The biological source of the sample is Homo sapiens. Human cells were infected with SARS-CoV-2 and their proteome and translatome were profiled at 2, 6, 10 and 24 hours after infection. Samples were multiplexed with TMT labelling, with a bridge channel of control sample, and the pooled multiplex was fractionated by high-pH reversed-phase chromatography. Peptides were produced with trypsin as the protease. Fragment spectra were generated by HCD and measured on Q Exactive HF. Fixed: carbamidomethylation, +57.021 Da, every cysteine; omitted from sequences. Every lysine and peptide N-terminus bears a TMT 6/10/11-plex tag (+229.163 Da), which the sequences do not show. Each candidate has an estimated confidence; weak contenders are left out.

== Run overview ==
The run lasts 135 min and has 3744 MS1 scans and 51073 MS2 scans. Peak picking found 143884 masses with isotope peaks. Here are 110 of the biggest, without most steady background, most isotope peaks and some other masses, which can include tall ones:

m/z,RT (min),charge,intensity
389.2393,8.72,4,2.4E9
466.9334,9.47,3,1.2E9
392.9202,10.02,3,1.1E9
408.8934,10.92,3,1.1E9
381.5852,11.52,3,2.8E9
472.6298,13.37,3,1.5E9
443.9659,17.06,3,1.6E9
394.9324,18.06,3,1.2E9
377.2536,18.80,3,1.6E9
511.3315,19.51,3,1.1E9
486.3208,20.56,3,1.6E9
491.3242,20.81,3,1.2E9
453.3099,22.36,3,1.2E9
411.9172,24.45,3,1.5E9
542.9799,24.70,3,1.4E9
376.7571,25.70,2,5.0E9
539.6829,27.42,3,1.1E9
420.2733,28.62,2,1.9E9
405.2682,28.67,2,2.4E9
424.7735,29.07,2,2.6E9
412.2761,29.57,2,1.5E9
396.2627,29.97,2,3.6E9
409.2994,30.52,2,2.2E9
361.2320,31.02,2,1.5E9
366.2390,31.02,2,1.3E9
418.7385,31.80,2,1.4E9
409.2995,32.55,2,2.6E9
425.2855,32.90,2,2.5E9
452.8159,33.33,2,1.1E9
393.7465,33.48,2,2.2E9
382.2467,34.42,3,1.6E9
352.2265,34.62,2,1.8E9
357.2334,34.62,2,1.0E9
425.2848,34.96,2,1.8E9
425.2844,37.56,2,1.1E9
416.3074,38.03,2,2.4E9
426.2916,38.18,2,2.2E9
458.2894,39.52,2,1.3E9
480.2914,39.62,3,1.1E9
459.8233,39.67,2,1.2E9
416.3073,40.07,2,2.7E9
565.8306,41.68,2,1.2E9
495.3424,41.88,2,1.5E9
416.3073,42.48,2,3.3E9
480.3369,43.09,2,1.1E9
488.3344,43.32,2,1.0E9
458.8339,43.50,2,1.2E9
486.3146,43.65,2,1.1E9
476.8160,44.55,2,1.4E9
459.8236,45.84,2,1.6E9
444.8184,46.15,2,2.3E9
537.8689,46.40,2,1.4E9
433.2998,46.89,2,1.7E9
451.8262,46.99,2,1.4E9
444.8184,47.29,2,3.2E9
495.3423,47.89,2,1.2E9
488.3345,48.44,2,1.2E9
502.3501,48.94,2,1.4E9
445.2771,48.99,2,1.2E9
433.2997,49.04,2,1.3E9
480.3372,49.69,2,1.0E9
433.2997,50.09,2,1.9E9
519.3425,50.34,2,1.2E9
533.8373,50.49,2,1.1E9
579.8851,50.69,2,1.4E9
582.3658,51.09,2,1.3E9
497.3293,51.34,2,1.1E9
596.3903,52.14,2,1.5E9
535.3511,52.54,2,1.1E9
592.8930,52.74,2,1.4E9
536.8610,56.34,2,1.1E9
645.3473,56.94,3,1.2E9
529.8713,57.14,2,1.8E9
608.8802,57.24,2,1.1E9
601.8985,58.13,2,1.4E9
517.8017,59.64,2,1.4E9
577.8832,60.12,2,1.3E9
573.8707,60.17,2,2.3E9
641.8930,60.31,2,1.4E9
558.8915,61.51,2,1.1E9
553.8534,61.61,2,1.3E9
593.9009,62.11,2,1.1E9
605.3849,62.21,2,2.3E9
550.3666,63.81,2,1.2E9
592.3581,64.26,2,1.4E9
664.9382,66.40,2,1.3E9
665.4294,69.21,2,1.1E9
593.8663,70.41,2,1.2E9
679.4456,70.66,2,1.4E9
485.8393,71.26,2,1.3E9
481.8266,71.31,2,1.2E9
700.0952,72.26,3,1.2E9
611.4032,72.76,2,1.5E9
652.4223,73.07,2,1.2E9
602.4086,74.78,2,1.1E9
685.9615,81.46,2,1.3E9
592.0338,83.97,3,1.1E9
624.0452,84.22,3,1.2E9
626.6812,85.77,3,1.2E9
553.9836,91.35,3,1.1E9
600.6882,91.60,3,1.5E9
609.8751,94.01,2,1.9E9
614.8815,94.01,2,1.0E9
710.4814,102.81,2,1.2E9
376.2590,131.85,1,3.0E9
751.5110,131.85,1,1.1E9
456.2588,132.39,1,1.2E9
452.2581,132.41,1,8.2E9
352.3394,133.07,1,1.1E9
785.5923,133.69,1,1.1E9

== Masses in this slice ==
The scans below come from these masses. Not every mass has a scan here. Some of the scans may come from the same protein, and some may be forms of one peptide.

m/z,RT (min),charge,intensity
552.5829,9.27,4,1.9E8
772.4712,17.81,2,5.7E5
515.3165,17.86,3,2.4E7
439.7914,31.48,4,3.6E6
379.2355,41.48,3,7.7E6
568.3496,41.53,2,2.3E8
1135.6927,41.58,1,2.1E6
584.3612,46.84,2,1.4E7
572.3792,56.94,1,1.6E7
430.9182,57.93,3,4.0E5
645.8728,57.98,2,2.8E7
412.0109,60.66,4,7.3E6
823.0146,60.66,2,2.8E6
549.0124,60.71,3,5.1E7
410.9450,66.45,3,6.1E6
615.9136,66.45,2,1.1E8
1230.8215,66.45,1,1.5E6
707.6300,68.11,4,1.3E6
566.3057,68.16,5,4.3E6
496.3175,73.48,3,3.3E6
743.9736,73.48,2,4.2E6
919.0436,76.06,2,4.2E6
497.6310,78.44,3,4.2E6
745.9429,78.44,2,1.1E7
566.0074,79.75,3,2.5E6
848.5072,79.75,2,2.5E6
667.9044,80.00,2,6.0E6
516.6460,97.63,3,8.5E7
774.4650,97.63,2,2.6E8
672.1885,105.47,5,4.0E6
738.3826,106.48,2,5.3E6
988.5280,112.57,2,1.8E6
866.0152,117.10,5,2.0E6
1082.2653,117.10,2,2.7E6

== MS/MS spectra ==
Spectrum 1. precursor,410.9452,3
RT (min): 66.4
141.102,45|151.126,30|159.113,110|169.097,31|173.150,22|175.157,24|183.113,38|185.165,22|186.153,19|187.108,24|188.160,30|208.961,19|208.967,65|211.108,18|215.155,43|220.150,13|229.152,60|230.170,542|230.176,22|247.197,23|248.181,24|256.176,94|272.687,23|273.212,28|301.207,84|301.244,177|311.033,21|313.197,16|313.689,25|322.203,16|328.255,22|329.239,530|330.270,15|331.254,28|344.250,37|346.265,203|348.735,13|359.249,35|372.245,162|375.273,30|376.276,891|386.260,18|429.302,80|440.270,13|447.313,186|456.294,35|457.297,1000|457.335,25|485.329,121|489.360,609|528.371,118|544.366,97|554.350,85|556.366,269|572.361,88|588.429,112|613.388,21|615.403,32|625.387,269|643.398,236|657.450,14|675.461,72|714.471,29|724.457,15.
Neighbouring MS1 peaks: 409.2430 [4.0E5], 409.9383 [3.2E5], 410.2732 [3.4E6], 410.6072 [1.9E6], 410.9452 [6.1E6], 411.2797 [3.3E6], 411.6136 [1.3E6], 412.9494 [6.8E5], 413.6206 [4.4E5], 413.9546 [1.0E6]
Possible sequences:
#1 VQVSVLK (very strong)
Protein: Argininosuccinate synthase (ASS1, P00966)
Explained peaks:
- 376.28: y1
- 489.36: y2
- 588.43: y3
- 675.46: y4
- 329.24: b1
- 457.30: b2
- 556.37: b3
- 643.40: b4
- 359.25: y1-NH3
- 657.45: y4-H2O
- 440.27: b2-NH3
- 625.39: b4-H2O
- 724.46: b5-H2O
- 301.24: a1
- 429.30: a2
- 528.37: a3
- 615.40: a4
- 159.11: internal VS-CO
- 169.10: internal VS-H2O
- 187.11: internal VS
- 230.17: whole tag

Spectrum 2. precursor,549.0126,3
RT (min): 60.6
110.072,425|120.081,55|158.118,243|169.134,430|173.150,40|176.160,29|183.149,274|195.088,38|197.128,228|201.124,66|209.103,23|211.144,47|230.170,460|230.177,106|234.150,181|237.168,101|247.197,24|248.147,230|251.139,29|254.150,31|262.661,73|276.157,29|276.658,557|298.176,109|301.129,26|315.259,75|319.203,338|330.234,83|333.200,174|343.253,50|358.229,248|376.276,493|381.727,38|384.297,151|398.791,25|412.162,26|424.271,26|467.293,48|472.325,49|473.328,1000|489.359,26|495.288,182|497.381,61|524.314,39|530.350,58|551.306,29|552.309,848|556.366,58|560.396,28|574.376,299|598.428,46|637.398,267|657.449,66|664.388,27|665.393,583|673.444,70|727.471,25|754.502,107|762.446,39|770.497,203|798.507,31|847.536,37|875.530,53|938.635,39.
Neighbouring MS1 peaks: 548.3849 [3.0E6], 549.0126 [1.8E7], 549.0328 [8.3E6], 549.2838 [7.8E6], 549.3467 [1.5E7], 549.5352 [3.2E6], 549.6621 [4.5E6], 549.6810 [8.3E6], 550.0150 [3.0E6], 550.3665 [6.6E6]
Possible sequences:
#1 QHGIPIPVTPK (very strong)
Protein: Argininosuccinate synthase (ASS1, P00966)
Explained peaks:
- 376.28: y1
- 473.33: y2
- 237.17: y2²⁺
- 574.38: y3
- 673.44: y4
- 770.50: y5
- 358.23: b1
- 495.29: b2
- 248.15: b2²⁺
- 552.31: b3
- 276.66: b3²⁺
- 665.39: b4
- 333.20: b4²⁺
- 762.45: b5
- 381.73: b5²⁺
- 875.53: b6
- 556.37: y3-H2O
- 330.23: a1
- 467.29: a2
- 524.31: a3
- 637.40: a4
- 847.54: a6
- 169.13: internal PV-CO
- 183.15: internal IP-CO
- 195.09: internal HG
- 197.13: internal PV
- 201.12: internal VT
- 211.14: internal IP
- 298.18: internal PVT
- 110.07: imm(H)
- 230.17: whole tag

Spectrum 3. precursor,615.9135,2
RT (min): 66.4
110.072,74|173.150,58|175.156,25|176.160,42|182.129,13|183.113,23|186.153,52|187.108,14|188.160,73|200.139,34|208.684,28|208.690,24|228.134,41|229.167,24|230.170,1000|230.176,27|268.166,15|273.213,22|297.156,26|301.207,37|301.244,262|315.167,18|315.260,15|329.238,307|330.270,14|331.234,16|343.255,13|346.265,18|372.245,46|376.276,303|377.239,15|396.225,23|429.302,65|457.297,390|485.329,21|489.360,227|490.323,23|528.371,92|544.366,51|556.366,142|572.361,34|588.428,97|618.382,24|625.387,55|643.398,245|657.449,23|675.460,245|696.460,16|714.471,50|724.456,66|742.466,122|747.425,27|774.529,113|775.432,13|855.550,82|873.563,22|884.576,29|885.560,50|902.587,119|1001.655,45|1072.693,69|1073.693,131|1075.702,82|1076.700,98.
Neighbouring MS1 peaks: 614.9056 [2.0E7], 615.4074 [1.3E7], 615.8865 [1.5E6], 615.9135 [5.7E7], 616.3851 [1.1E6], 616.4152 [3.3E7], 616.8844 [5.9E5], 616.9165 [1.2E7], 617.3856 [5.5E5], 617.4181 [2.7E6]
Same neutral mass as scan 1, in a different charge state and at about the same time. Recurring here: scan 1's b1, b2, b3, b4, y1, y2, y3 and y4.
Possible sequences:
#1 VQVSVLK (very strong)
Protein: Argininosuccinate synthase (ASS1, P00966)
Explained peaks:
- 376.28: y1
- 489.36: y2
- 588.43: y3
- 675.46: y4
- 774.53: y5
- 902.59: y6
- 329.24: b1
- 457.30: b2
- 556.37: b3
- 643.40: b4
- 742.47: b5
- 855.55: b6
- 657.45: y4-H2O
- 884.58: y6-H2O
- 885.56: y6-NH3
- 625.39: b4-H2O
- 724.46: b5-H2O
- 301.24: a1
- 429.30: a2
- 528.37: a3
- 714.47: a5
- 187.11: internal VS
- 200.14: internal QV-CO
- 228.13: internal QV
- 297.16: internal QVS-H2O
- 315.17: internal QVS
- 230.17: whole tag

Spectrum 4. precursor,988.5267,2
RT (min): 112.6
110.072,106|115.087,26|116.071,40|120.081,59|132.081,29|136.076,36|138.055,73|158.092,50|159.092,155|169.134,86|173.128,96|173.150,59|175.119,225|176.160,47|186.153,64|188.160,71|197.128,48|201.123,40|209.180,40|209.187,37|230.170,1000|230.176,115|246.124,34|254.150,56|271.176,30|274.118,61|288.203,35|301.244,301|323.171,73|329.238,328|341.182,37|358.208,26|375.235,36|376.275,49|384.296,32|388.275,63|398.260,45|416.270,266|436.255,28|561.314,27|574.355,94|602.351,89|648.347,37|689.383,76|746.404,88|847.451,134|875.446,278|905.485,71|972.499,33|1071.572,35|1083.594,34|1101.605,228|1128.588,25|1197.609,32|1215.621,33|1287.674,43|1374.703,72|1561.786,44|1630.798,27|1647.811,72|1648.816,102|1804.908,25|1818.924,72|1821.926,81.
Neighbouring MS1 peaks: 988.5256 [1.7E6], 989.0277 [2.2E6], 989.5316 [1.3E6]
Possible sequences:
#1 VSWSGEPVGSISWSIR (very strong)
Protein: Spermatogenesis-defective protein 39 homolog (VIPAS39, Q9H9C1)
Explained peaks:
- 175.12: y1
- 288.20: y2
- 375.24: y3
- 561.31: y4
- 648.35: y5
- 905.49: y8
- 1101.61: y10
- 1287.67: y12
- 1374.70: y13
- 1647.81: y15
- 329.24: b1
- 416.27: b2
- 602.35: b3
- 689.38: b4
- 746.40: b5
- 875.45: b6
- 972.50: b7
- 1071.57: b8
- 1128.59: b9
- 1215.62: b10
- 158.09: y1-NH3
- 271.18: y2-NH3
- 358.21: y3-NH3
- 1083.59: y10-H2O
- 1630.80: y15-NH3
- 398.26: b2-H2O
- 1197.61: b10-H2O
- 301.24: a1
- 388.28: a2
- 574.36: a3
- 847.45: a6
- 169.13: internal PV-CO
- 173.13: internal SI-CO
- 197.13: internal PV
- 201.12: internal SI
- 246.12: internal SW-CO
- 254.15: internal PVG
- 274.12: internal SW
- 341.18: internal PVGS
- 159.09: imm(W)
- 230.17: whole tag
- 1648.82: y15 iso1

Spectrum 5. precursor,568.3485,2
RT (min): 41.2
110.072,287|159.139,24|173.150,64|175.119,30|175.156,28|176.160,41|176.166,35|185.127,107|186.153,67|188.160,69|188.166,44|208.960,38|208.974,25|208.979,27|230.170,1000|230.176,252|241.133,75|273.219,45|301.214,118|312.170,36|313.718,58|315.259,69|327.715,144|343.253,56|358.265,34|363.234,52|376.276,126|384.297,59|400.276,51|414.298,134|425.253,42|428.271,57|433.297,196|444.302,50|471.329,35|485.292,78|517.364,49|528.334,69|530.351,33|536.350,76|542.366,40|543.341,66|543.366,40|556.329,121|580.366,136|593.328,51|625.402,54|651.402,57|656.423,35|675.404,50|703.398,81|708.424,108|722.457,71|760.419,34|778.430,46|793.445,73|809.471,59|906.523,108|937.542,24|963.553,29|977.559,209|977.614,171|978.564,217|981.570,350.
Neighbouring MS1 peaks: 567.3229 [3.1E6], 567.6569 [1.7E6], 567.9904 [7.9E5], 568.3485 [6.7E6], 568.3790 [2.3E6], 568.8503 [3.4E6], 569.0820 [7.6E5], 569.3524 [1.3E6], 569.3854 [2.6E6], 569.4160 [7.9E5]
Possible sequences:
#1 PTGAFGK (very strong)
Protein: Peroxiredoxin-5, mitochondrial (PRDX5, P30044)
Explained peaks:
- 376.28: y1
- 433.30: y2
- 580.37: y3
- 651.40: y4
- 708.42: y5
- 809.47: y6
- 428.27: b2
- 485.29: b3
- 556.33: b4
- 703.40: b5
- 760.42: b6
- 358.27: y1-H2O
- 400.28: a2
- 528.33: a4
- 675.40: a5
- 230.17: whole tag

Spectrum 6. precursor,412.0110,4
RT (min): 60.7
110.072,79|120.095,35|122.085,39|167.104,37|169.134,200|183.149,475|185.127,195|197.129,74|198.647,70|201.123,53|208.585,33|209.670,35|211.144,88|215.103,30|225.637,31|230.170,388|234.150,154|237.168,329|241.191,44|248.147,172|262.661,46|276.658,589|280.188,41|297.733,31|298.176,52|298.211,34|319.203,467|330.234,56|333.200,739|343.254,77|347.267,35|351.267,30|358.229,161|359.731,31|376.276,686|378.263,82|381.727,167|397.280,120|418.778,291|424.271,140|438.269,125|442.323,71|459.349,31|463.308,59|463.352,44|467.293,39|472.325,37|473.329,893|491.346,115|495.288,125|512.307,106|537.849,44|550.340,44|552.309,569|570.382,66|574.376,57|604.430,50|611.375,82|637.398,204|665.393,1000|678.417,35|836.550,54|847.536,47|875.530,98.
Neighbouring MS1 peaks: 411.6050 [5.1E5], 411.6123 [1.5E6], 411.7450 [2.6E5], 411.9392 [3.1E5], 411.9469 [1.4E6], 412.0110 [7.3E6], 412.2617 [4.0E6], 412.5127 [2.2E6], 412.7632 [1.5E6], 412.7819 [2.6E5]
Same neutral mass as scan 2, in a different charge state and at about the same time. The peaks in common include that scan's b4, b4²⁺, b5²⁺, b6, y1, y2, y2²⁺ and y3.
Possible sequences:
#1 QHGIPIPVTPK (very strong)
Protein: Argininosuccinate synthase (ASS1, P00966)
Explained peaks:
- 376.28: y1
- 473.33: y2
- 237.17: y2²⁺
- 574.38: y3
- 358.23: b1
- 495.29: b2
- 248.15: b2²⁺
- 552.31: b3
- 276.66: b3²⁺
- 665.39: b4
- 333.20: b4²⁺
- 381.73: b5²⁺
- 875.53: b6
- 438.27: b6²⁺
- 330.23: a1
- 467.29: a2
- 637.40: a4
- 847.54: a6
- 169.13: internal PV-CO
- 183.15: internal IP-CO
- 197.13: internal PV
- 201.12: internal VT
- 211.14: internal IP
- 298.18: internal PVT
- 110.07: imm(H)
- 230.17: whole tag

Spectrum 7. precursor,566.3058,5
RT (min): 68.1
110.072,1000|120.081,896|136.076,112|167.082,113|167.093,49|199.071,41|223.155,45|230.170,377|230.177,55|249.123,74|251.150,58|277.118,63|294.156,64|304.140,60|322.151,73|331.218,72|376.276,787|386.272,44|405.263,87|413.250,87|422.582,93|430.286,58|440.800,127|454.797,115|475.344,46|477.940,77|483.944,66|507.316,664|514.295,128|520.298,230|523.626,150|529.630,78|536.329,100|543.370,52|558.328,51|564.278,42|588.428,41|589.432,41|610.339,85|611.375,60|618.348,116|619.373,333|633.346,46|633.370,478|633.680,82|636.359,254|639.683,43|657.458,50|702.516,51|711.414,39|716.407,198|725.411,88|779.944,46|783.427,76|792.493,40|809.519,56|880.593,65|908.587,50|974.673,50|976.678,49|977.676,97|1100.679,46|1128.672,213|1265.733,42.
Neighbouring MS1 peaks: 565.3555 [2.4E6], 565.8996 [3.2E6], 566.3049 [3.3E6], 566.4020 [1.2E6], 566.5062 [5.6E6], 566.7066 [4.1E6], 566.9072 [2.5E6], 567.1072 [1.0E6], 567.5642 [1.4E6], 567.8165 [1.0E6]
Possible sequences:
#1 RPVGIGVYGHPSHLESEFEMK (very strong)
Protein: UPF0669 protein C6orf120 (C6orf120, Q7Z4R8)
Explained peaks:
- 376.28: y1
- 507.32: y2
- 636.36: y3
- 783.43: y4
- 386.27: b1
- 809.52: b6
- 405.26: b6²⁺
- 908.59: b7
- 454.80: b7²⁺
- 536.33: b8²⁺
- 1128.67: b9
- 1265.73: b10
- 633.37: b10²⁺
- 422.58: b10³⁺
- 725.41: b12²⁺
- 483.94: b12³⁺
- 529.63: b13³⁺
- 610.34: b15³⁺
- 618.35: y3-H2O
- 792.49: b6-NH3
- 716.41: b12-H2O²⁺
- 880.59: a7
- 1100.68: a9
- 223.16: internal HL-CO
- 249.12: internal EF-CO
- 251.15: internal HL
- 277.12: internal EF
- 304.14: internal HPS-H2O
- 322.15: internal HPS
- 564.28: internal PSHLE
- 110.07: imm(H)
- 120.08: imm(F)
- 136.08: imm(Y)
- 230.17: whole tag

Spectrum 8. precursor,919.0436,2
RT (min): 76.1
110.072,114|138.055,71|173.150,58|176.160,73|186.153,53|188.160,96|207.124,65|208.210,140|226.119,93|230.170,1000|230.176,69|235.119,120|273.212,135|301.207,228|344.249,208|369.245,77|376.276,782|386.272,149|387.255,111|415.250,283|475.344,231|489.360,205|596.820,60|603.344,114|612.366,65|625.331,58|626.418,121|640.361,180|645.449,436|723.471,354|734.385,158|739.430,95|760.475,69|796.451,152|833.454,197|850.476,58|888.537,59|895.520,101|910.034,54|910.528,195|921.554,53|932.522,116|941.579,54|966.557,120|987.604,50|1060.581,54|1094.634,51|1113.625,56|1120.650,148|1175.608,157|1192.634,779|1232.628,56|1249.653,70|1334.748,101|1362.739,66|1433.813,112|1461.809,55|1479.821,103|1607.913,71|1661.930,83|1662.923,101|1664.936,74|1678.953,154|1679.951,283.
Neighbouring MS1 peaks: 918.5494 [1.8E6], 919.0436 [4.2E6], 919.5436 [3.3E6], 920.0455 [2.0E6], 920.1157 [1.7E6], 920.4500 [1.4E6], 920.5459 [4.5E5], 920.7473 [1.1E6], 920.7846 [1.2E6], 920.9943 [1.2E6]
Possible sequences:
#1 RFSMVVQDGIVK (very strong)
Protein: Peroxiredoxin-5, mitochondrial (PRDX5, P30044)
Explained peaks:
- 376.28: y1
- 475.34: y2
- 645.45: y4
- 760.48: y5
- 888.54: y6
- 987.60: y7
- 386.27: b1
- 850.48: b5
- 1192.63: b8
- 596.82: b8²⁺
- 1249.65: b9
- 625.33: b9²⁺
- 1362.74: b10
- 1461.81: b11
- 1433.81: y11-H2O
- 603.34: b3-NH3
- 734.39: b4-NH3
- 833.45: b5-NH3
- 932.52: b6-NH3
- 1060.58: b7-NH3
- 1175.61: b8-NH3
- 1232.63: b9-NH3
- 1334.75: a10
- 910.03: p-H2O²⁺
- 910.53: p-NH3²⁺
- 230.17: whole tag
Further peaks fit a co-eluting peptide: ANPQVGVAFPHIK (2+), giving b2 415.25, y2 489.36, y3 626.42, b4 640.36, y4 723.47, b5 739.43, b6 796.45, b7 895.52, y6 941.58, b8 966.56, b9 1113.63

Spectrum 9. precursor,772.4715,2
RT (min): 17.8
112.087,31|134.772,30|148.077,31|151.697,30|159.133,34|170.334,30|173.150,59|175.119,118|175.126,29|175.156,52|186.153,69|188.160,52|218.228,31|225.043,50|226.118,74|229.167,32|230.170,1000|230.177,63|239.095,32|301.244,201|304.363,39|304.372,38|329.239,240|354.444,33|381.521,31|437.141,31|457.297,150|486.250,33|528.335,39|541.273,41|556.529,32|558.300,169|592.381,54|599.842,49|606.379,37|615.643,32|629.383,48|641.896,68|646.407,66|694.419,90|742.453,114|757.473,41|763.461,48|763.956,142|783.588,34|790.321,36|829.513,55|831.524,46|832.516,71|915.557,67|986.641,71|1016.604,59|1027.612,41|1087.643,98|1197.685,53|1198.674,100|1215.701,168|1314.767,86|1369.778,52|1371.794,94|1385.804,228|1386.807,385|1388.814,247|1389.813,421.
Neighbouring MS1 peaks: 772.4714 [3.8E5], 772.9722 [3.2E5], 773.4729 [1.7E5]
Possible sequences:
#1 VQATKPQASR (very strong)
Protein: pre-rRNA 2'-O-ribose RNA methyltransferase FTSJ3 (FTSJ3, Q8IY81)
Explained peaks:
- 175.12: y1
- 558.30: y5
- 915.56: y6
- 1016.60: y7
- 1087.64: y8
- 1215.70: y9
- 329.24: b1
- 457.30: b2
- 528.34: b3
- 629.38: b4
- 986.64: b5
- 606.38: b7²⁺
- 641.90: b8²⁺
- 541.27: y5-NH3
- 1197.69: y9-H2O
- 1198.67: y9-NH3
- 599.84: y9-NH3²⁺
- 301.24: a1
- 763.46: p-H2O²⁺
- 763.96: p-NH3²⁺
- 112.09: imm(R-NH3)
- 230.17: whole tag

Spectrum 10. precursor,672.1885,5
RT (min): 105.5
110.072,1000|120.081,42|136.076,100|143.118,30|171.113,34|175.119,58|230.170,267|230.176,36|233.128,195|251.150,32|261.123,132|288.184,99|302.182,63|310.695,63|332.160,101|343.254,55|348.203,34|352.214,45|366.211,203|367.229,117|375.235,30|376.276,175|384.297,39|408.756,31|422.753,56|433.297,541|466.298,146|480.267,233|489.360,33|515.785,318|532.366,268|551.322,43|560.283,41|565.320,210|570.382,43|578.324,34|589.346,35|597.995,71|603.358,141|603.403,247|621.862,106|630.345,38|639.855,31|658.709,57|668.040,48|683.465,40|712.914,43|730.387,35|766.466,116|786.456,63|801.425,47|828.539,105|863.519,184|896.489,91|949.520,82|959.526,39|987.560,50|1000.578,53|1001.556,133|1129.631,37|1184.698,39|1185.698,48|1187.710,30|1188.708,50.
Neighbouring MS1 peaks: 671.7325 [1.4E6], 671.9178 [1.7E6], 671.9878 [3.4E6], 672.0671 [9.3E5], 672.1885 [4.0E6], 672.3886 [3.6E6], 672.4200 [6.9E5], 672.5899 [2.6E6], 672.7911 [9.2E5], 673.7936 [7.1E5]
Possible sequences:
#1 HVHQIDAVLLSHPDPLHLGALPYAVGK via the M+1 peak (very strong)
Protein: Cleavage and polyadenylation specificity factor subunit 2 (CPSF2, Q9P2I0)
Explained peaks:
- 376.28: y1
- 433.30: y2
- 532.37: y3
- 603.40: y4
- 766.47: y5
- 863.52: y6
- 367.23: b1
- 466.30: b2
- 603.36: b3
- 302.18: b3²⁺
- 366.21: b4²⁺
- 422.75: b5²⁺
- 959.53: b6
- 480.27: b6²⁺
- 515.79: b7²⁺
- 1129.63: b8
- 565.32: b8²⁺
- 621.86: b9²⁺
- 896.49: b14²⁺
- 598.00: b14³⁺
- 630.35: b15³⁺
- 1001.56: b16²⁺
- 668.04: b16³⁺
- 712.91: b11-H2O²⁺
- 143.12: internal AV-CO
- 171.11: internal AV
- 233.13: internal PY-CO
- 251.15: internal LH
- 261.12: internal PY
- 332.16: internal PYA
- 348.20: internal PLH
- 560.28: internal PDPLH
- 589.35: internal PLHLGA
- 110.07: imm(H)
- 136.08: imm(Y)
- 230.17: whole tag

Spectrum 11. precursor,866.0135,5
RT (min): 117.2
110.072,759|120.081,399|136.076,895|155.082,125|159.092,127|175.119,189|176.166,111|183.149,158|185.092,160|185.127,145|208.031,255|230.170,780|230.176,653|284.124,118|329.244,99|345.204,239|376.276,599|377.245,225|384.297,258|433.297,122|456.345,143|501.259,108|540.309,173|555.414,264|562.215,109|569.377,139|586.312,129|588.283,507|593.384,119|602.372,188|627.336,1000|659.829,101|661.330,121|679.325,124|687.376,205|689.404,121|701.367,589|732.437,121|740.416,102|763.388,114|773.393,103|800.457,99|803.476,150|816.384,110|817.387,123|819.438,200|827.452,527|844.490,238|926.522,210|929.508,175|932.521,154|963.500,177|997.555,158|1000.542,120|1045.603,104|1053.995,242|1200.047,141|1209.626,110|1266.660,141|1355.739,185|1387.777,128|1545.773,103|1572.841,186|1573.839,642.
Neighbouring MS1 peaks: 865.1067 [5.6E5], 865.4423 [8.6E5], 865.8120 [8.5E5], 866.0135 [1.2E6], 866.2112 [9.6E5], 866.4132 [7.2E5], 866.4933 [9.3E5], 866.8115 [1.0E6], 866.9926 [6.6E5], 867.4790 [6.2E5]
Possible sequences:
#1 GDADLYVSASSLHPSFDDYELQSATCGPDAVSIPAHFR via the M+1 peak (strong)
Protein: UPF0669 protein C6orf120 (C6orf120, Q7Z4R8)
Explained peaks:
- 175.12: y1
- 627.34: y5
- 740.42: y6
- 827.45: y7
- 926.52: y8
- 997.56: y9
- 1266.66: y12
- 588.28: b4
- 701.37: b5
- 963.50: b7
- 1545.77: b13
- 773.39: b13²⁺
- 1054.00: b18²⁺
- 1200.05: b20²⁺
- 155.08: internal GP
- 185.09: internal PS
- 284.12: internal PDA
- 562.22: internal PSFDD
- 110.07: imm(H)
- 120.08: imm(F)
- 136.08: imm(Y)
- 230.17: whole tag

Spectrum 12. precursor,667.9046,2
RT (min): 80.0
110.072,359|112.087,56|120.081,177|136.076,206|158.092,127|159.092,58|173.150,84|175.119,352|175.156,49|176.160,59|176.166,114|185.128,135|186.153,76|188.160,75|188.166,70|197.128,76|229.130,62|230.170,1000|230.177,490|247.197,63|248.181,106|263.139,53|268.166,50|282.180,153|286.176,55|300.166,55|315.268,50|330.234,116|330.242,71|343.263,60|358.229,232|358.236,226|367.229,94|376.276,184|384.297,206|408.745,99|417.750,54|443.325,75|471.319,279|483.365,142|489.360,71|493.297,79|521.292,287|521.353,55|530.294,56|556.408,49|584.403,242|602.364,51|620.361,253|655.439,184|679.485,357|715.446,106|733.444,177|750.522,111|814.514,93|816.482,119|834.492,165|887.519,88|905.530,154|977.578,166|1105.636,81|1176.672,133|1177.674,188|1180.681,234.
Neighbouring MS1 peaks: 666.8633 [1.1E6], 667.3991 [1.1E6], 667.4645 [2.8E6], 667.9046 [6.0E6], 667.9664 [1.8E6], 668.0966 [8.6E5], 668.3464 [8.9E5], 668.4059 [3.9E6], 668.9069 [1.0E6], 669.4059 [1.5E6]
Possible sequences:
#1 QYVLTALAAR (very strong)
Protein: Spermatogenesis-defective protein 39 homolog (VIPAS39, Q9H9C1)
Explained peaks:
- 175.12: y1
- 602.36: y6
- 715.45: y7
- 814.51: y8
- 977.58: y9
- 358.23: b1
- 521.29: b2
- 620.36: b3
- 733.44: b4
- 834.49: b5
- 905.53: b6
- 158.09: y1-NH3
- 229.13: y2-NH3
- 300.17: y3-NH3
- 816.48: b5-H2O
- 887.52: b6-H2O
- 330.23: a1
- 493.30: a2
- 268.17: internal LTA-H2O
- 286.18: internal LTA
- 112.09: imm(R-NH3)
- 136.08: imm(Y)
- 230.17: whole tag

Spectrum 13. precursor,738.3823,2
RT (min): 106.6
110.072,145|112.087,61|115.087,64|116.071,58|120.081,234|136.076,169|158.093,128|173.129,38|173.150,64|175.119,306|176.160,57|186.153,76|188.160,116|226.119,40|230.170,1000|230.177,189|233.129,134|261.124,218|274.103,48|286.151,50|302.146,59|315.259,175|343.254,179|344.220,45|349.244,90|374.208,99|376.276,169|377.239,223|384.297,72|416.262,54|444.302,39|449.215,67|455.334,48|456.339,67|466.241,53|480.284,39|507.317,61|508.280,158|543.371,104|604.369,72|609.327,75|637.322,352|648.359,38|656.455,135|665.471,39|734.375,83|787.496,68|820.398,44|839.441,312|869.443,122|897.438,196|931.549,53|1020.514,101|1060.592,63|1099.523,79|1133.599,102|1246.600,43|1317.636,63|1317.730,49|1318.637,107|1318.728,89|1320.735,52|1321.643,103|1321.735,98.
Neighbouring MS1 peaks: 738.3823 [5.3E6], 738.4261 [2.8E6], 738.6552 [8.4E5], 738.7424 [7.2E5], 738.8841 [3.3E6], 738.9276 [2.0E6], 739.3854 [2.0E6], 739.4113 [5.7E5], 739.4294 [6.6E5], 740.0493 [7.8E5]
Possible sequences:
#1 FMEPYIFGSR (very strong)
Protein: Small ribosomal subunit protein uS2m (MRPS2, Q9Y399)
Explained peaks:
- 175.12: y1
- 466.24: y4
- 839.44: y7
- 1099.52: y9
- 377.24: b1
- 508.28: b2
- 637.32: b3
- 734.38: b4
- 897.44: b5
- 158.09: y1-NH3
- 302.15: y3-NH3
- 449.22: y4-NH3
- 349.24: a1
- 480.28: a2
- 609.33: a3
- 869.44: a5
- 374.21: internal PYI
- 112.09: imm(R-NH3)
- 120.08: imm(F)
- 136.08: imm(Y)
- 230.17: whole tag

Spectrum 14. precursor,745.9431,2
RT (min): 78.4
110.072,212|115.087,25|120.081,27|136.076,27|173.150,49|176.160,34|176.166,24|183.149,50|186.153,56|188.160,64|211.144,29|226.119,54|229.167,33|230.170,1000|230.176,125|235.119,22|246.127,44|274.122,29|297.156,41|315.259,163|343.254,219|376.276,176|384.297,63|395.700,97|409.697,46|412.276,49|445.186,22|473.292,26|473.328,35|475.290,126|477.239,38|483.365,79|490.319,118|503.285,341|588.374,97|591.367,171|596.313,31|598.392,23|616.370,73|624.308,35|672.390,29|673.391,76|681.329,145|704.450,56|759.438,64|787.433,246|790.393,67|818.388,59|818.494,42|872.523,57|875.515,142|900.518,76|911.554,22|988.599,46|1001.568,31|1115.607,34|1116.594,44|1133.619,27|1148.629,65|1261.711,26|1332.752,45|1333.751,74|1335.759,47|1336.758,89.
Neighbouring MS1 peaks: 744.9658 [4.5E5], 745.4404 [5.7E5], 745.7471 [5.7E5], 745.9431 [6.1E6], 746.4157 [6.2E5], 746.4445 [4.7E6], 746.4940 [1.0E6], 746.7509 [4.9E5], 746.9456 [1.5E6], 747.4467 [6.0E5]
Possible sequences:
#1 LCIGNITNK (very strong)
Protein: Adaptin ear-binding coat-associated protein 1 (NECAP1, Q8NC96)
Explained peaks:
- 376.28: y1
- 490.32: y2
- 591.37: y3
- 704.45: y4
- 818.49: y5
- 875.52: y6
- 988.60: y7
- 1148.63: y8
- 343.25: b1
- 503.29: b2
- 616.37: b3
- 673.39: b4
- 787.43: b5
- 900.52: b6
- 1001.57: b7
- 1115.61: b8
- 473.29: y2-NH3
- 315.26: a1
- 475.29: a2
- 588.37: a3
- 759.44: a5
- 872.52: a6
- 246.13: internal CI-CO
- 274.12: internal CI
- 445.19: internal CIGN
- 230.17: whole tag

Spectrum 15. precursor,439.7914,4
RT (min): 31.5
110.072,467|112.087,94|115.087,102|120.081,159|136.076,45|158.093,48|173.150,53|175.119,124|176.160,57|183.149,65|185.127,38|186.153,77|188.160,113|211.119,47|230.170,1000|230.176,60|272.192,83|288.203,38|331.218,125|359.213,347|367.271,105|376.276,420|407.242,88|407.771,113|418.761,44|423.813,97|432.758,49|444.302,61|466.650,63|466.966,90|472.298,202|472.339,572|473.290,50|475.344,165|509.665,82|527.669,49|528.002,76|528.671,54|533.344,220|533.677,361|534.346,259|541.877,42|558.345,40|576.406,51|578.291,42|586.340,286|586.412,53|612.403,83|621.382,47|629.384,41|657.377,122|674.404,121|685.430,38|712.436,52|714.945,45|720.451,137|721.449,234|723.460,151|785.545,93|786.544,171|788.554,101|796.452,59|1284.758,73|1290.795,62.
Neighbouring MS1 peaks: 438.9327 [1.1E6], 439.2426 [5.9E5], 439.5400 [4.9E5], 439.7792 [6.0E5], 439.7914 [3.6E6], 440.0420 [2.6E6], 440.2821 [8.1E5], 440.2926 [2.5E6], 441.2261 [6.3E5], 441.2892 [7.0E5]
Possible sequences:
#1 EINARPIKK (very strong)
Protein: pre-rRNA 2'-O-ribose RNA methyltransferase FTSJ3 (FTSJ3, Q8IY81)
Explained peaks:
- 376.28: y1
- 367.27: y2²⁺
- 423.81: y3²⁺
- 472.34: y4²⁺
- 466.65: y8³⁺
- 359.21: b1
- 472.30: b2
- 586.34: b3
- 657.38: b4
- 407.24: b5²⁺
- 541.88: y5-NH3²⁺
- 796.45: b5-NH3
- 331.22: a1
- 444.30: a2
- 558.35: a3
- 629.38: a4
- 112.09: imm(R-NH3)
- 230.17: whole tag

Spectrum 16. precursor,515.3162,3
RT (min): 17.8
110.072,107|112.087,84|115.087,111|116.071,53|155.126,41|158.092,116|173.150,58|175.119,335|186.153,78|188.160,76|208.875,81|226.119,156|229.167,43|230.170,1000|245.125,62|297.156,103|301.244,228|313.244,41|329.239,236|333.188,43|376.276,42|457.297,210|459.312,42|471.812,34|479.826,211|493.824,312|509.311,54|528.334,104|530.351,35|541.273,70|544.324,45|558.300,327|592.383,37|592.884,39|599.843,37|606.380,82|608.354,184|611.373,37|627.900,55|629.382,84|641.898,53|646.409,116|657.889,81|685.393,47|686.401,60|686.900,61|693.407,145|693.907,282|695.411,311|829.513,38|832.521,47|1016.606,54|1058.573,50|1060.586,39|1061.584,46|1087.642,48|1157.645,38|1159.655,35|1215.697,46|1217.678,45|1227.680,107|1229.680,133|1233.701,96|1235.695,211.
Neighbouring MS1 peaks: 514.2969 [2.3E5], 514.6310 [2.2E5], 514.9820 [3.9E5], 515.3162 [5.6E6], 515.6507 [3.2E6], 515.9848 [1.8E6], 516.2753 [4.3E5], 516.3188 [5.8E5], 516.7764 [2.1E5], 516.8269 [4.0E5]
The same neutral mass as scan 9, at another charge and at about the same time. Shared peaks include that scan's b4, b7²⁺, b8²⁺, y1, y5, y7, y8 and y9.
Possible sequences:
#1 VQATKPQASR (very strong)
Protein: pre-rRNA 2'-O-ribose RNA methyltransferase FTSJ3 (FTSJ3, Q8IY81)
Explained peaks:
- 175.12: y1
- 333.19: y3
- 558.30: y5
- 1016.61: y7
- 1087.64: y8
- 544.32: y8²⁺
- 1215.70: y9
- 608.35: y9²⁺
- 329.24: b1
- 457.30: b2
- 528.33: b3
- 629.38: b4
- 493.82: b5²⁺
- 606.38: b7²⁺
- 641.90: b8²⁺
- 158.09: y1-NH3
- 245.13: y2-NH3
- 541.27: y5-NH3
- 599.84: y9-NH3²⁺
- 611.37: b4-H2O
- 301.24: a1
- 509.31: p-H2O³⁺
- 297.16: internal PQA
- 530.35: internal ATK
- 112.09: imm(R-NH3)
- 230.17: whole tag

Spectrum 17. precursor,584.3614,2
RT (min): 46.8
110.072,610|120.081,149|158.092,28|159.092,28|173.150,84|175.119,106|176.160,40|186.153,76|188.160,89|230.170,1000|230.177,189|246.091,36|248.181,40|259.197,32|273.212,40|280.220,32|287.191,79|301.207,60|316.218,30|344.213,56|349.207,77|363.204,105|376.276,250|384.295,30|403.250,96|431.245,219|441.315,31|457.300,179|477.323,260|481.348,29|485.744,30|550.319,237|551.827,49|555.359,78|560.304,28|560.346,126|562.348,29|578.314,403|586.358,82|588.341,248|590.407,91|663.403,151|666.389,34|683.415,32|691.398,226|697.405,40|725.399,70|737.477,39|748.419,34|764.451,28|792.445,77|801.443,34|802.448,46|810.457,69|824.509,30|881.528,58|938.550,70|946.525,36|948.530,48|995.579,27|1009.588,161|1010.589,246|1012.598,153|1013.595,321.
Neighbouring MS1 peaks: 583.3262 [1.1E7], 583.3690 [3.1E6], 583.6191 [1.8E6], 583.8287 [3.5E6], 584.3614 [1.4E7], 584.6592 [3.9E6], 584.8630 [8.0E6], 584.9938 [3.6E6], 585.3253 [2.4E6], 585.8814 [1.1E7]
Possible sequences:
#1 GGSFITK (very strong)
Protein: pre-rRNA 2'-O-ribose RNA methyltransferase FTSJ3 (FTSJ3, Q8IY81)
Explained peaks:
- 376.28: y1
- 477.32: y2
- 590.41: y3
- 737.48: y4
- 824.51: y5
- 881.53: y6
- 287.19: b1
- 344.21: b2
- 431.25: b3
- 578.31: b4
- 691.40: b5
- 792.45: b6
- 560.30: b4-H2O
- 259.20: a1
- 316.22: a2
- 403.25: a3
- 550.32: a4
- 663.40: a5
- 764.45: a6
- 120.08: imm(F)
- 230.17: whole tag

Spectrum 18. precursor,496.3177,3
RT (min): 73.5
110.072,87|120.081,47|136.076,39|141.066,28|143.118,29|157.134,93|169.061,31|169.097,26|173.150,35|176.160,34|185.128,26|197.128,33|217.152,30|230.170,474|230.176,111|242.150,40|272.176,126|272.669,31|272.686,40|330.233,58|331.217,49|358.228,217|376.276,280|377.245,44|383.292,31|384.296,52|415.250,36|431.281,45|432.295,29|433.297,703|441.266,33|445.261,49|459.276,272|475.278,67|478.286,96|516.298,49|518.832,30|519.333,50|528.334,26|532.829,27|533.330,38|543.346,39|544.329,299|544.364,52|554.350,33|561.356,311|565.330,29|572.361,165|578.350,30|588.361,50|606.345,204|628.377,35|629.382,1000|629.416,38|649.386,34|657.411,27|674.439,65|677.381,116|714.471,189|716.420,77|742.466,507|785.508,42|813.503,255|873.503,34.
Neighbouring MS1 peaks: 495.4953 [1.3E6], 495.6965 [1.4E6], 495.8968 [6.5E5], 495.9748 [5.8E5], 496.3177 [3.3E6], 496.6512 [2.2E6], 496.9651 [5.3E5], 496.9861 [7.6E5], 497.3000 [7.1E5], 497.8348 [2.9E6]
Possible sequences:
#1 QTIGLALQGK (very strong)
Protein: Probable ATP-dependent RNA helicase DDX10 (DDX10, Q13206)
Explained peaks:
- 376.28: y1
- 433.30: y2
- 217.15: y2²⁺
- 561.36: y3
- 674.44: y4
- 377.25: y9³⁺
- 358.23: b1
- 459.28: b2
- 572.36: b3
- 629.38: b4
- 742.47: b5
- 813.50: b6
- 543.35: y3-H2O
- 544.33: y3-NH3
- 272.67: y3-NH3²⁺
- 657.41: y4-NH3
- 441.27: b2-H2O
- 554.35: b3-H2O
- 330.23: a1
- 431.28: a2
- 544.36: a3
- 714.47: a5
- 785.51: a6
- 157.13: internal LA-CO
- 185.13: internal LA
- 242.15: internal LQ
- 230.17: whole tag

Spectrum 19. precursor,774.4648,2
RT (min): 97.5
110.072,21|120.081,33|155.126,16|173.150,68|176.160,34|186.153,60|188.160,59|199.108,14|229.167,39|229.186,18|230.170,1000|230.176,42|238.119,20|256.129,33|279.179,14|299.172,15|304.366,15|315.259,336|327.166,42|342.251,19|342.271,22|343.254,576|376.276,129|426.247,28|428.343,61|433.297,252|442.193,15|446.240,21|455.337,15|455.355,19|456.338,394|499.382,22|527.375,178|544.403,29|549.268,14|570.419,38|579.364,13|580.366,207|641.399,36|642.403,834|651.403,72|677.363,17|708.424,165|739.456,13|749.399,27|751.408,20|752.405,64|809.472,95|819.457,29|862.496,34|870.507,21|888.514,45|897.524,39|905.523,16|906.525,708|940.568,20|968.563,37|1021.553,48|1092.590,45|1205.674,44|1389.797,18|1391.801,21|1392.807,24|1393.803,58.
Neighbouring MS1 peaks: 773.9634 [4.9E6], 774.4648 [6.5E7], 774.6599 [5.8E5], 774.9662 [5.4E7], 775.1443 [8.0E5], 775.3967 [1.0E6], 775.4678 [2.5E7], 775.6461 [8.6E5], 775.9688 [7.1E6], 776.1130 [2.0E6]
Compared with scan 5, the neutral mass is about 412.23 Da heavier. Recurring here: scan 5's y1, y2, y3, y4, y5 and y6. Shifted by that mass: scan 5's b3 to 897.52 (b7 here), b4 to 968.56 (b8 here).
Possible sequences:
#1 LLADPTGAFGK (very strong)
Protein: Peroxiredoxin-5, mitochondrial (PRDX5, P30044)
Explained peaks:
- 376.28: y1
- 433.30: y2
- 580.37: y3
- 651.40: y4
- 708.42: y5
- 809.47: y6
- 906.53: y7
- 1021.55: y8
- 1092.59: y9
- 1205.67: y10
- 343.25: b1
- 456.34: b2
- 527.38: b3
- 642.40: b4
- 739.46: b5
- 897.52: b7
- 968.56: b8
- 888.51: y7-H2O
- 315.26: a1
- 428.34: a2
- 499.38: a3
- 940.57: a8
- 199.11: internal PT
- 238.12: internal PTG-H2O
- 256.13: internal PTG
- 327.17: internal PTGA
- 120.08: imm(F)
- 230.17: whole tag

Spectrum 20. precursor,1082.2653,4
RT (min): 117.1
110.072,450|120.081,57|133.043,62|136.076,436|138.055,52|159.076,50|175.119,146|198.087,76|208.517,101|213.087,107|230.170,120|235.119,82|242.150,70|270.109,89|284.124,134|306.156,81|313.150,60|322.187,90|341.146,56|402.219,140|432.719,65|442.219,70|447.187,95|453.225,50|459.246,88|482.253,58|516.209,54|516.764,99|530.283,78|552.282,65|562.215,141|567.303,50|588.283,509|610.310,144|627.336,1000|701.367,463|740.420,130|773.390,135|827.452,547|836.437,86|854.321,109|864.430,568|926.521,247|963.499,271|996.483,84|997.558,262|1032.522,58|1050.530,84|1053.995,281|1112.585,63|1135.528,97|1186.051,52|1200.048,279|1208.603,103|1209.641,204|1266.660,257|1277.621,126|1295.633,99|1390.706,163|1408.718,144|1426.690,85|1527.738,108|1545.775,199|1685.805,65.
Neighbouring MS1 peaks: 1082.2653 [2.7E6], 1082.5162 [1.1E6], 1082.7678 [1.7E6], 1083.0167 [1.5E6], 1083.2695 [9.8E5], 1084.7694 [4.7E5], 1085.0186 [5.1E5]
Possible sequences:
#1 GDADLYVSASSLHPSFDDYELQSATCGPDAVSIPAHFR via the M+1 peak (very strong)
Protein: UPF0669 protein C6orf120 (C6orf120, Q7Z4R8)
Explained peaks:
- 175.12: y1
- 322.19: y2
- 459.25: y3
- 530.28: y4
- 627.34: y5
- 740.42: y6
- 827.45: y7
- 926.52: y8
- 997.56: y9
- 1112.59: y10
- 1209.64: y11
- 1266.66: y12
- 1426.69: y13
- 1527.74: y14
- 1685.81: y16
- 402.22: b2
- 588.28: b4
- 701.37: b5
- 864.43: b6
- 963.50: b7
- 1050.53: b8
- 1208.60: b10
- 1295.63: b11
- 1408.72: b12
- 1545.78: b13
- 773.39: b13²⁺
- 996.48: b17²⁺
- 1054.00: b18²⁺
- 1135.53: b19²⁺
- 1200.05: b20²⁺
- 442.22: y3-NH3
- 610.31: y5-NH3
- 1032.52: b8-H2O
- 1277.62: b11-H2O
- 1390.71: b12-H2O
- 836.44: a6
- 159.08: internal SA
- 213.09: internal PD
- 235.12: internal HP
- 242.15: internal LQ
- 270.11: internal GPD
- 284.12: internal PDA
- 306.16: internal PAH
- 341.15: internal GPDA
- 447.19: internal PSFD
- 453.23: internal PAHF
- 562.22: internal PSFDD
- 110.07: imm(H)
- 120.08: imm(F)
- 133.04: imm(C(cam))
- 136.08: imm(Y)
- 230.17: whole tag

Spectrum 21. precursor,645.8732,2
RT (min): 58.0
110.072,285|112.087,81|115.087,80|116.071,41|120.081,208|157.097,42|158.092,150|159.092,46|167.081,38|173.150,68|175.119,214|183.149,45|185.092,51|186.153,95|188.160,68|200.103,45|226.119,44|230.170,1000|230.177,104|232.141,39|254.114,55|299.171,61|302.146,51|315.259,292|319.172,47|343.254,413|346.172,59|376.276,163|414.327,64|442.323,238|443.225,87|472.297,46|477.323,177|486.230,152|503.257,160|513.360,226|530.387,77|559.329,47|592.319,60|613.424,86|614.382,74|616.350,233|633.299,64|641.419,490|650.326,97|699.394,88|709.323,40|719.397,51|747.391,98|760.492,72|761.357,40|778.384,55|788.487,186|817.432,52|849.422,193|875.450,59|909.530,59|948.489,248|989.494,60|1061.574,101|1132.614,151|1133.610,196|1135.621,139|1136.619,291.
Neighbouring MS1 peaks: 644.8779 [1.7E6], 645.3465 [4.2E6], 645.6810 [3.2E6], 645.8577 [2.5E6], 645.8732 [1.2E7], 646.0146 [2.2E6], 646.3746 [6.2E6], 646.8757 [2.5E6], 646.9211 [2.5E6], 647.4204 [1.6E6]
Possible sequences:
#1 LVAQFPSSGR (very strong)
Protein: Cleavage stimulation factor subunit 3 (CSTF3, Q12996)
Explained peaks:
- 175.12: y1
- 232.14: y2
- 319.17: y3
- 503.26: y5
- 650.33: y6
- 778.38: y7
- 849.42: y8
- 948.49: y9
- 343.25: b1
- 442.32: b2
- 513.36: b3
- 641.42: b4
- 788.49: b5
- 158.09: y1-NH3
- 302.15: y3-NH3
- 486.23: y5-NH3
- 633.30: y6-NH3
- 761.36: y7-NH3
- 315.26: a1
- 414.33: a2
- 613.42: a4
- 760.49: a5
- 157.10: internal PS-CO
- 167.08: internal PS-H2O
- 185.09: internal PS
- 200.10: internal AQ
- 299.17: internal VAQ
- 112.09: imm(R-NH3)
- 120.08: imm(F)
- 230.17: whole tag
Further peaks fit a co-eluting peptide: LESGMQNMSIHTK (3+), giving y1 376.28, b2 472.30, y2 477.32, b3 559.33, y3 614.38, b4 616.35, b5 747.39, b6 875.45, b7 989.49

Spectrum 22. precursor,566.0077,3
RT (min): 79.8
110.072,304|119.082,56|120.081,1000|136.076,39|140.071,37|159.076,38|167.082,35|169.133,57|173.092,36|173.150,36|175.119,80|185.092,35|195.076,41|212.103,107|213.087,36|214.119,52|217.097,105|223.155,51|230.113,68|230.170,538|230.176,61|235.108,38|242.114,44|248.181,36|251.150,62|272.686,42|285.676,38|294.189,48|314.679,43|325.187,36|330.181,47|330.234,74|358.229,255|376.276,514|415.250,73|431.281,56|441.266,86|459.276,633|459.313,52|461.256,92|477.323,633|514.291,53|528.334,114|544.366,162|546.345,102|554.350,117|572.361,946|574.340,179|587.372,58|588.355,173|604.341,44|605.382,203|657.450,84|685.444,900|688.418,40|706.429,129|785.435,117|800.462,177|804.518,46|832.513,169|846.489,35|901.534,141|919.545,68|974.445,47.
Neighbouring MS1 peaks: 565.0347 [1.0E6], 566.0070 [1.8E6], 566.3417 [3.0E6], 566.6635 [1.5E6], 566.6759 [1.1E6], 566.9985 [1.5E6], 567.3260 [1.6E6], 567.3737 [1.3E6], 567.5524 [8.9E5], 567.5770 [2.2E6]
Possible sequences:
#1 QTLLFSATQTK (very strong)
Protein: Probable ATP-dependent RNA helicase DDX10 (DDX10, Q13206)
Explained peaks:
- 376.28: y1
- 477.32: y2
- 605.38: y3
- 706.43: y4
- 358.23: b1
- 459.28: b2
- 572.36: b3
- 685.44: b4
- 832.51: b5
- 919.55: b6
- 459.31: y2-H2O
- 587.37: y3-H2O
- 588.36: y3-NH3
- 294.19: y3-H2O²⁺
- 688.42: y4-H2O
- 846.49: y6-H2O
- 441.27: b2-H2O
- 554.35: b3-H2O
- 901.53: b6-H2O
- 330.23: a1
- 431.28: a2
- 544.37: a3
- 657.45: a4
- 804.52: a5
- 159.08: internal SA
- 173.09: internal AT
- 212.10: internal TQ-H2O
- 217.10: internal FS-H2O
- 230.11: internal TQ
- 235.11: internal FS
- 120.08: imm(F)
- 230.17: whole tag

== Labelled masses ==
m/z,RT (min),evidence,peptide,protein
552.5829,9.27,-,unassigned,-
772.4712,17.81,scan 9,VQATKPQASR,FTSJ3
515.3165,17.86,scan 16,VQATKPQASR,FTSJ3
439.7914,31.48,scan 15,EINARPIKK,FTSJ3
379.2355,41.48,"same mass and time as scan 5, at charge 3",PTGAFGK,PRDX5
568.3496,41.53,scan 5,PTGAFGK,PRDX5
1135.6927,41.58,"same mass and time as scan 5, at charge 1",PTGAFGK,PRDX5
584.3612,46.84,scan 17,GGSFITK,FTSJ3
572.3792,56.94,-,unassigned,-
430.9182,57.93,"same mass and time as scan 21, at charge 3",LVAQFPSSGR,CSTF3
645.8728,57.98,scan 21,LVAQFPSSGR,CSTF3
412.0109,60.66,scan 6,QHGIPIPVTPK,ASS1
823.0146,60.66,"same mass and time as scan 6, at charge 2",QHGIPIPVTPK,ASS1
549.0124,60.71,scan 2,QHGIPIPVTPK,ASS1
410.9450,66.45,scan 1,VQVSVLK,ASS1
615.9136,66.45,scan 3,VQVSVLK,ASS1
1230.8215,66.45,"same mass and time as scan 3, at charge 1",VQVSVLK,ASS1
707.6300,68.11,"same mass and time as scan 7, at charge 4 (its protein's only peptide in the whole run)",RPVGIGVYGHPSHLESEFEMK,C6orf120 (rests on one peptide)
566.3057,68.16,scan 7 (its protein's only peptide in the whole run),RPVGIGVYGHPSHLESEFEMK,C6orf120 (rests on one peptide)
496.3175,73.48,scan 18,QTIGLALQGK,DDX10
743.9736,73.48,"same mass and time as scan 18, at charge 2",QTIGLALQGK,DDX10
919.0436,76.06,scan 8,RFSMVVQDGIVK,PRDX5
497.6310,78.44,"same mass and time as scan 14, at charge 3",LCIGNITNK,NECAP1
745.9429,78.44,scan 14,LCIGNITNK,NECAP1
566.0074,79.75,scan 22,QTLLFSATQTK,DDX10
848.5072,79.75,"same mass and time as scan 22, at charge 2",QTLLFSATQTK,DDX10
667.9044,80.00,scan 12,QYVLTALAAR,VIPAS39
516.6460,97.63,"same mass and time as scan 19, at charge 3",LLADPTGAFGK,PRDX5
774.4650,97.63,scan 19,LLADPTGAFGK,PRDX5
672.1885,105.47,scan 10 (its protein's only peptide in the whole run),HVHQIDAVLLSHPDPLHLGALPYAVGK via the M+1 peak,CPSF2 (rests on one peptide)
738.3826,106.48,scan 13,FMEPYIFGSR,MRPS2
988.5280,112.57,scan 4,VSWSGEPVGSISWSIR,VIPAS39
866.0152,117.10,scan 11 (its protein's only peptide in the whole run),GDADLYVSASSLHPSFDDYELQSATCGPDAVSIPAHFR via the M+1 peak,C6orf120 (rests on one peptide)
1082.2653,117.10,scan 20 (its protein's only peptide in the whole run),GDADLYVSASSLHPSFDDYELQSATCGPDAVSIPAHFR via the M+1 peak,C6orf120 (rests on one peptide)

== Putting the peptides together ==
- Scans 1, 2, 3 and 6: 2 peptides of Argininosuccinate synthase (ASS1, P00966). These scans cover residues 166-176 and 349-355 of its 412 residues.
- Scans 4 and 12: 2 peptides of Spermatogenesis-defective protein 39 homolog (VIPAS39, Q9H9C1). These scans cover residues 57-72 and 368-377 of its 493 residues.
- Scans 5, 8 and 19: 3 peptides of Peroxiredoxin-5, mitochondrial (PRDX5, P30044). These scans cover residues 149-159 and 180-191 of its 214 residues.
- Scans 7, 11 and 20: 2 peptides of UPF0669 protein C6orf120 (C6orf120, Q7Z4R8). These scans cover residues 74-132 of its 191 residues.
- Scans 9, 15, 16 and 17: 3 peptides of pre-rRNA 2'-O-ribose RNA methyltransferase FTSJ3 (FTSJ3, Q8IY81). These scans cover residues 151-157, 178-187 and 733-741 of its 847 residues.
- Scans 18 and 22: 2 peptides of Probable ATP-dependent RNA helicase DDX10 (DDX10, Q13206). These scans cover residues 98-107 and 248-258 of its 875 residues.